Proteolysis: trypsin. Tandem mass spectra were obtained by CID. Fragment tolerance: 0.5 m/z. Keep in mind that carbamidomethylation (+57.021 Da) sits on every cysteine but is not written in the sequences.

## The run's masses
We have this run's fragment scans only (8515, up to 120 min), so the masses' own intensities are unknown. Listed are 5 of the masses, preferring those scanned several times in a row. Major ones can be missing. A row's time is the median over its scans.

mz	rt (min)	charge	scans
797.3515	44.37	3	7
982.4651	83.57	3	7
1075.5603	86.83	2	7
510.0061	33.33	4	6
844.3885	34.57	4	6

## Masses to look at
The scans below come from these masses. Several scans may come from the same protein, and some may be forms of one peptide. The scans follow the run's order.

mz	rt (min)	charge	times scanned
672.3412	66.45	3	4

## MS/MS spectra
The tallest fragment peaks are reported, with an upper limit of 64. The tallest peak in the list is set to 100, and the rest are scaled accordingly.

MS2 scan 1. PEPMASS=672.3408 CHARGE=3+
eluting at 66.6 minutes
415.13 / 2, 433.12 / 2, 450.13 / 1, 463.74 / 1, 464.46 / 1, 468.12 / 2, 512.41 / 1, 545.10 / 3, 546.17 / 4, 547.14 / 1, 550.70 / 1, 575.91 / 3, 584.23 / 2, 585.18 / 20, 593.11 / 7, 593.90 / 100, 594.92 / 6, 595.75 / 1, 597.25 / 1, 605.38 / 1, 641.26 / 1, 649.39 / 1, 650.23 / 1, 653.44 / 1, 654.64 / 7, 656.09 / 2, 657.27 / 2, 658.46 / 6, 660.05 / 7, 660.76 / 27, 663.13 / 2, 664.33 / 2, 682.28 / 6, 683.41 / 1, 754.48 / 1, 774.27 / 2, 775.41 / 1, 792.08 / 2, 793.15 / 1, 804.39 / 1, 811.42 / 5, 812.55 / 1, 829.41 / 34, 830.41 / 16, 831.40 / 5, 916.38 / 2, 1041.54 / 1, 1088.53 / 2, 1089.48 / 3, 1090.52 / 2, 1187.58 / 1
Interpretation: [Carbamyl]-TNRVMALPDEQATLDLGK
Posterior probability: 30%
Not ruled out: other (confidence 70%)
Fragment annotation:
y11(2+) 593.90
b7-H2O 811.42
b7-H2O iso1 812.55
b7 829.41
b7 iso1 830.41
y10 1089.48
y10 iso1 1090.52

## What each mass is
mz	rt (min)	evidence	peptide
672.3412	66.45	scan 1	[Carbamyl]-TNRVMALPDEQATLDLGK (only a guess)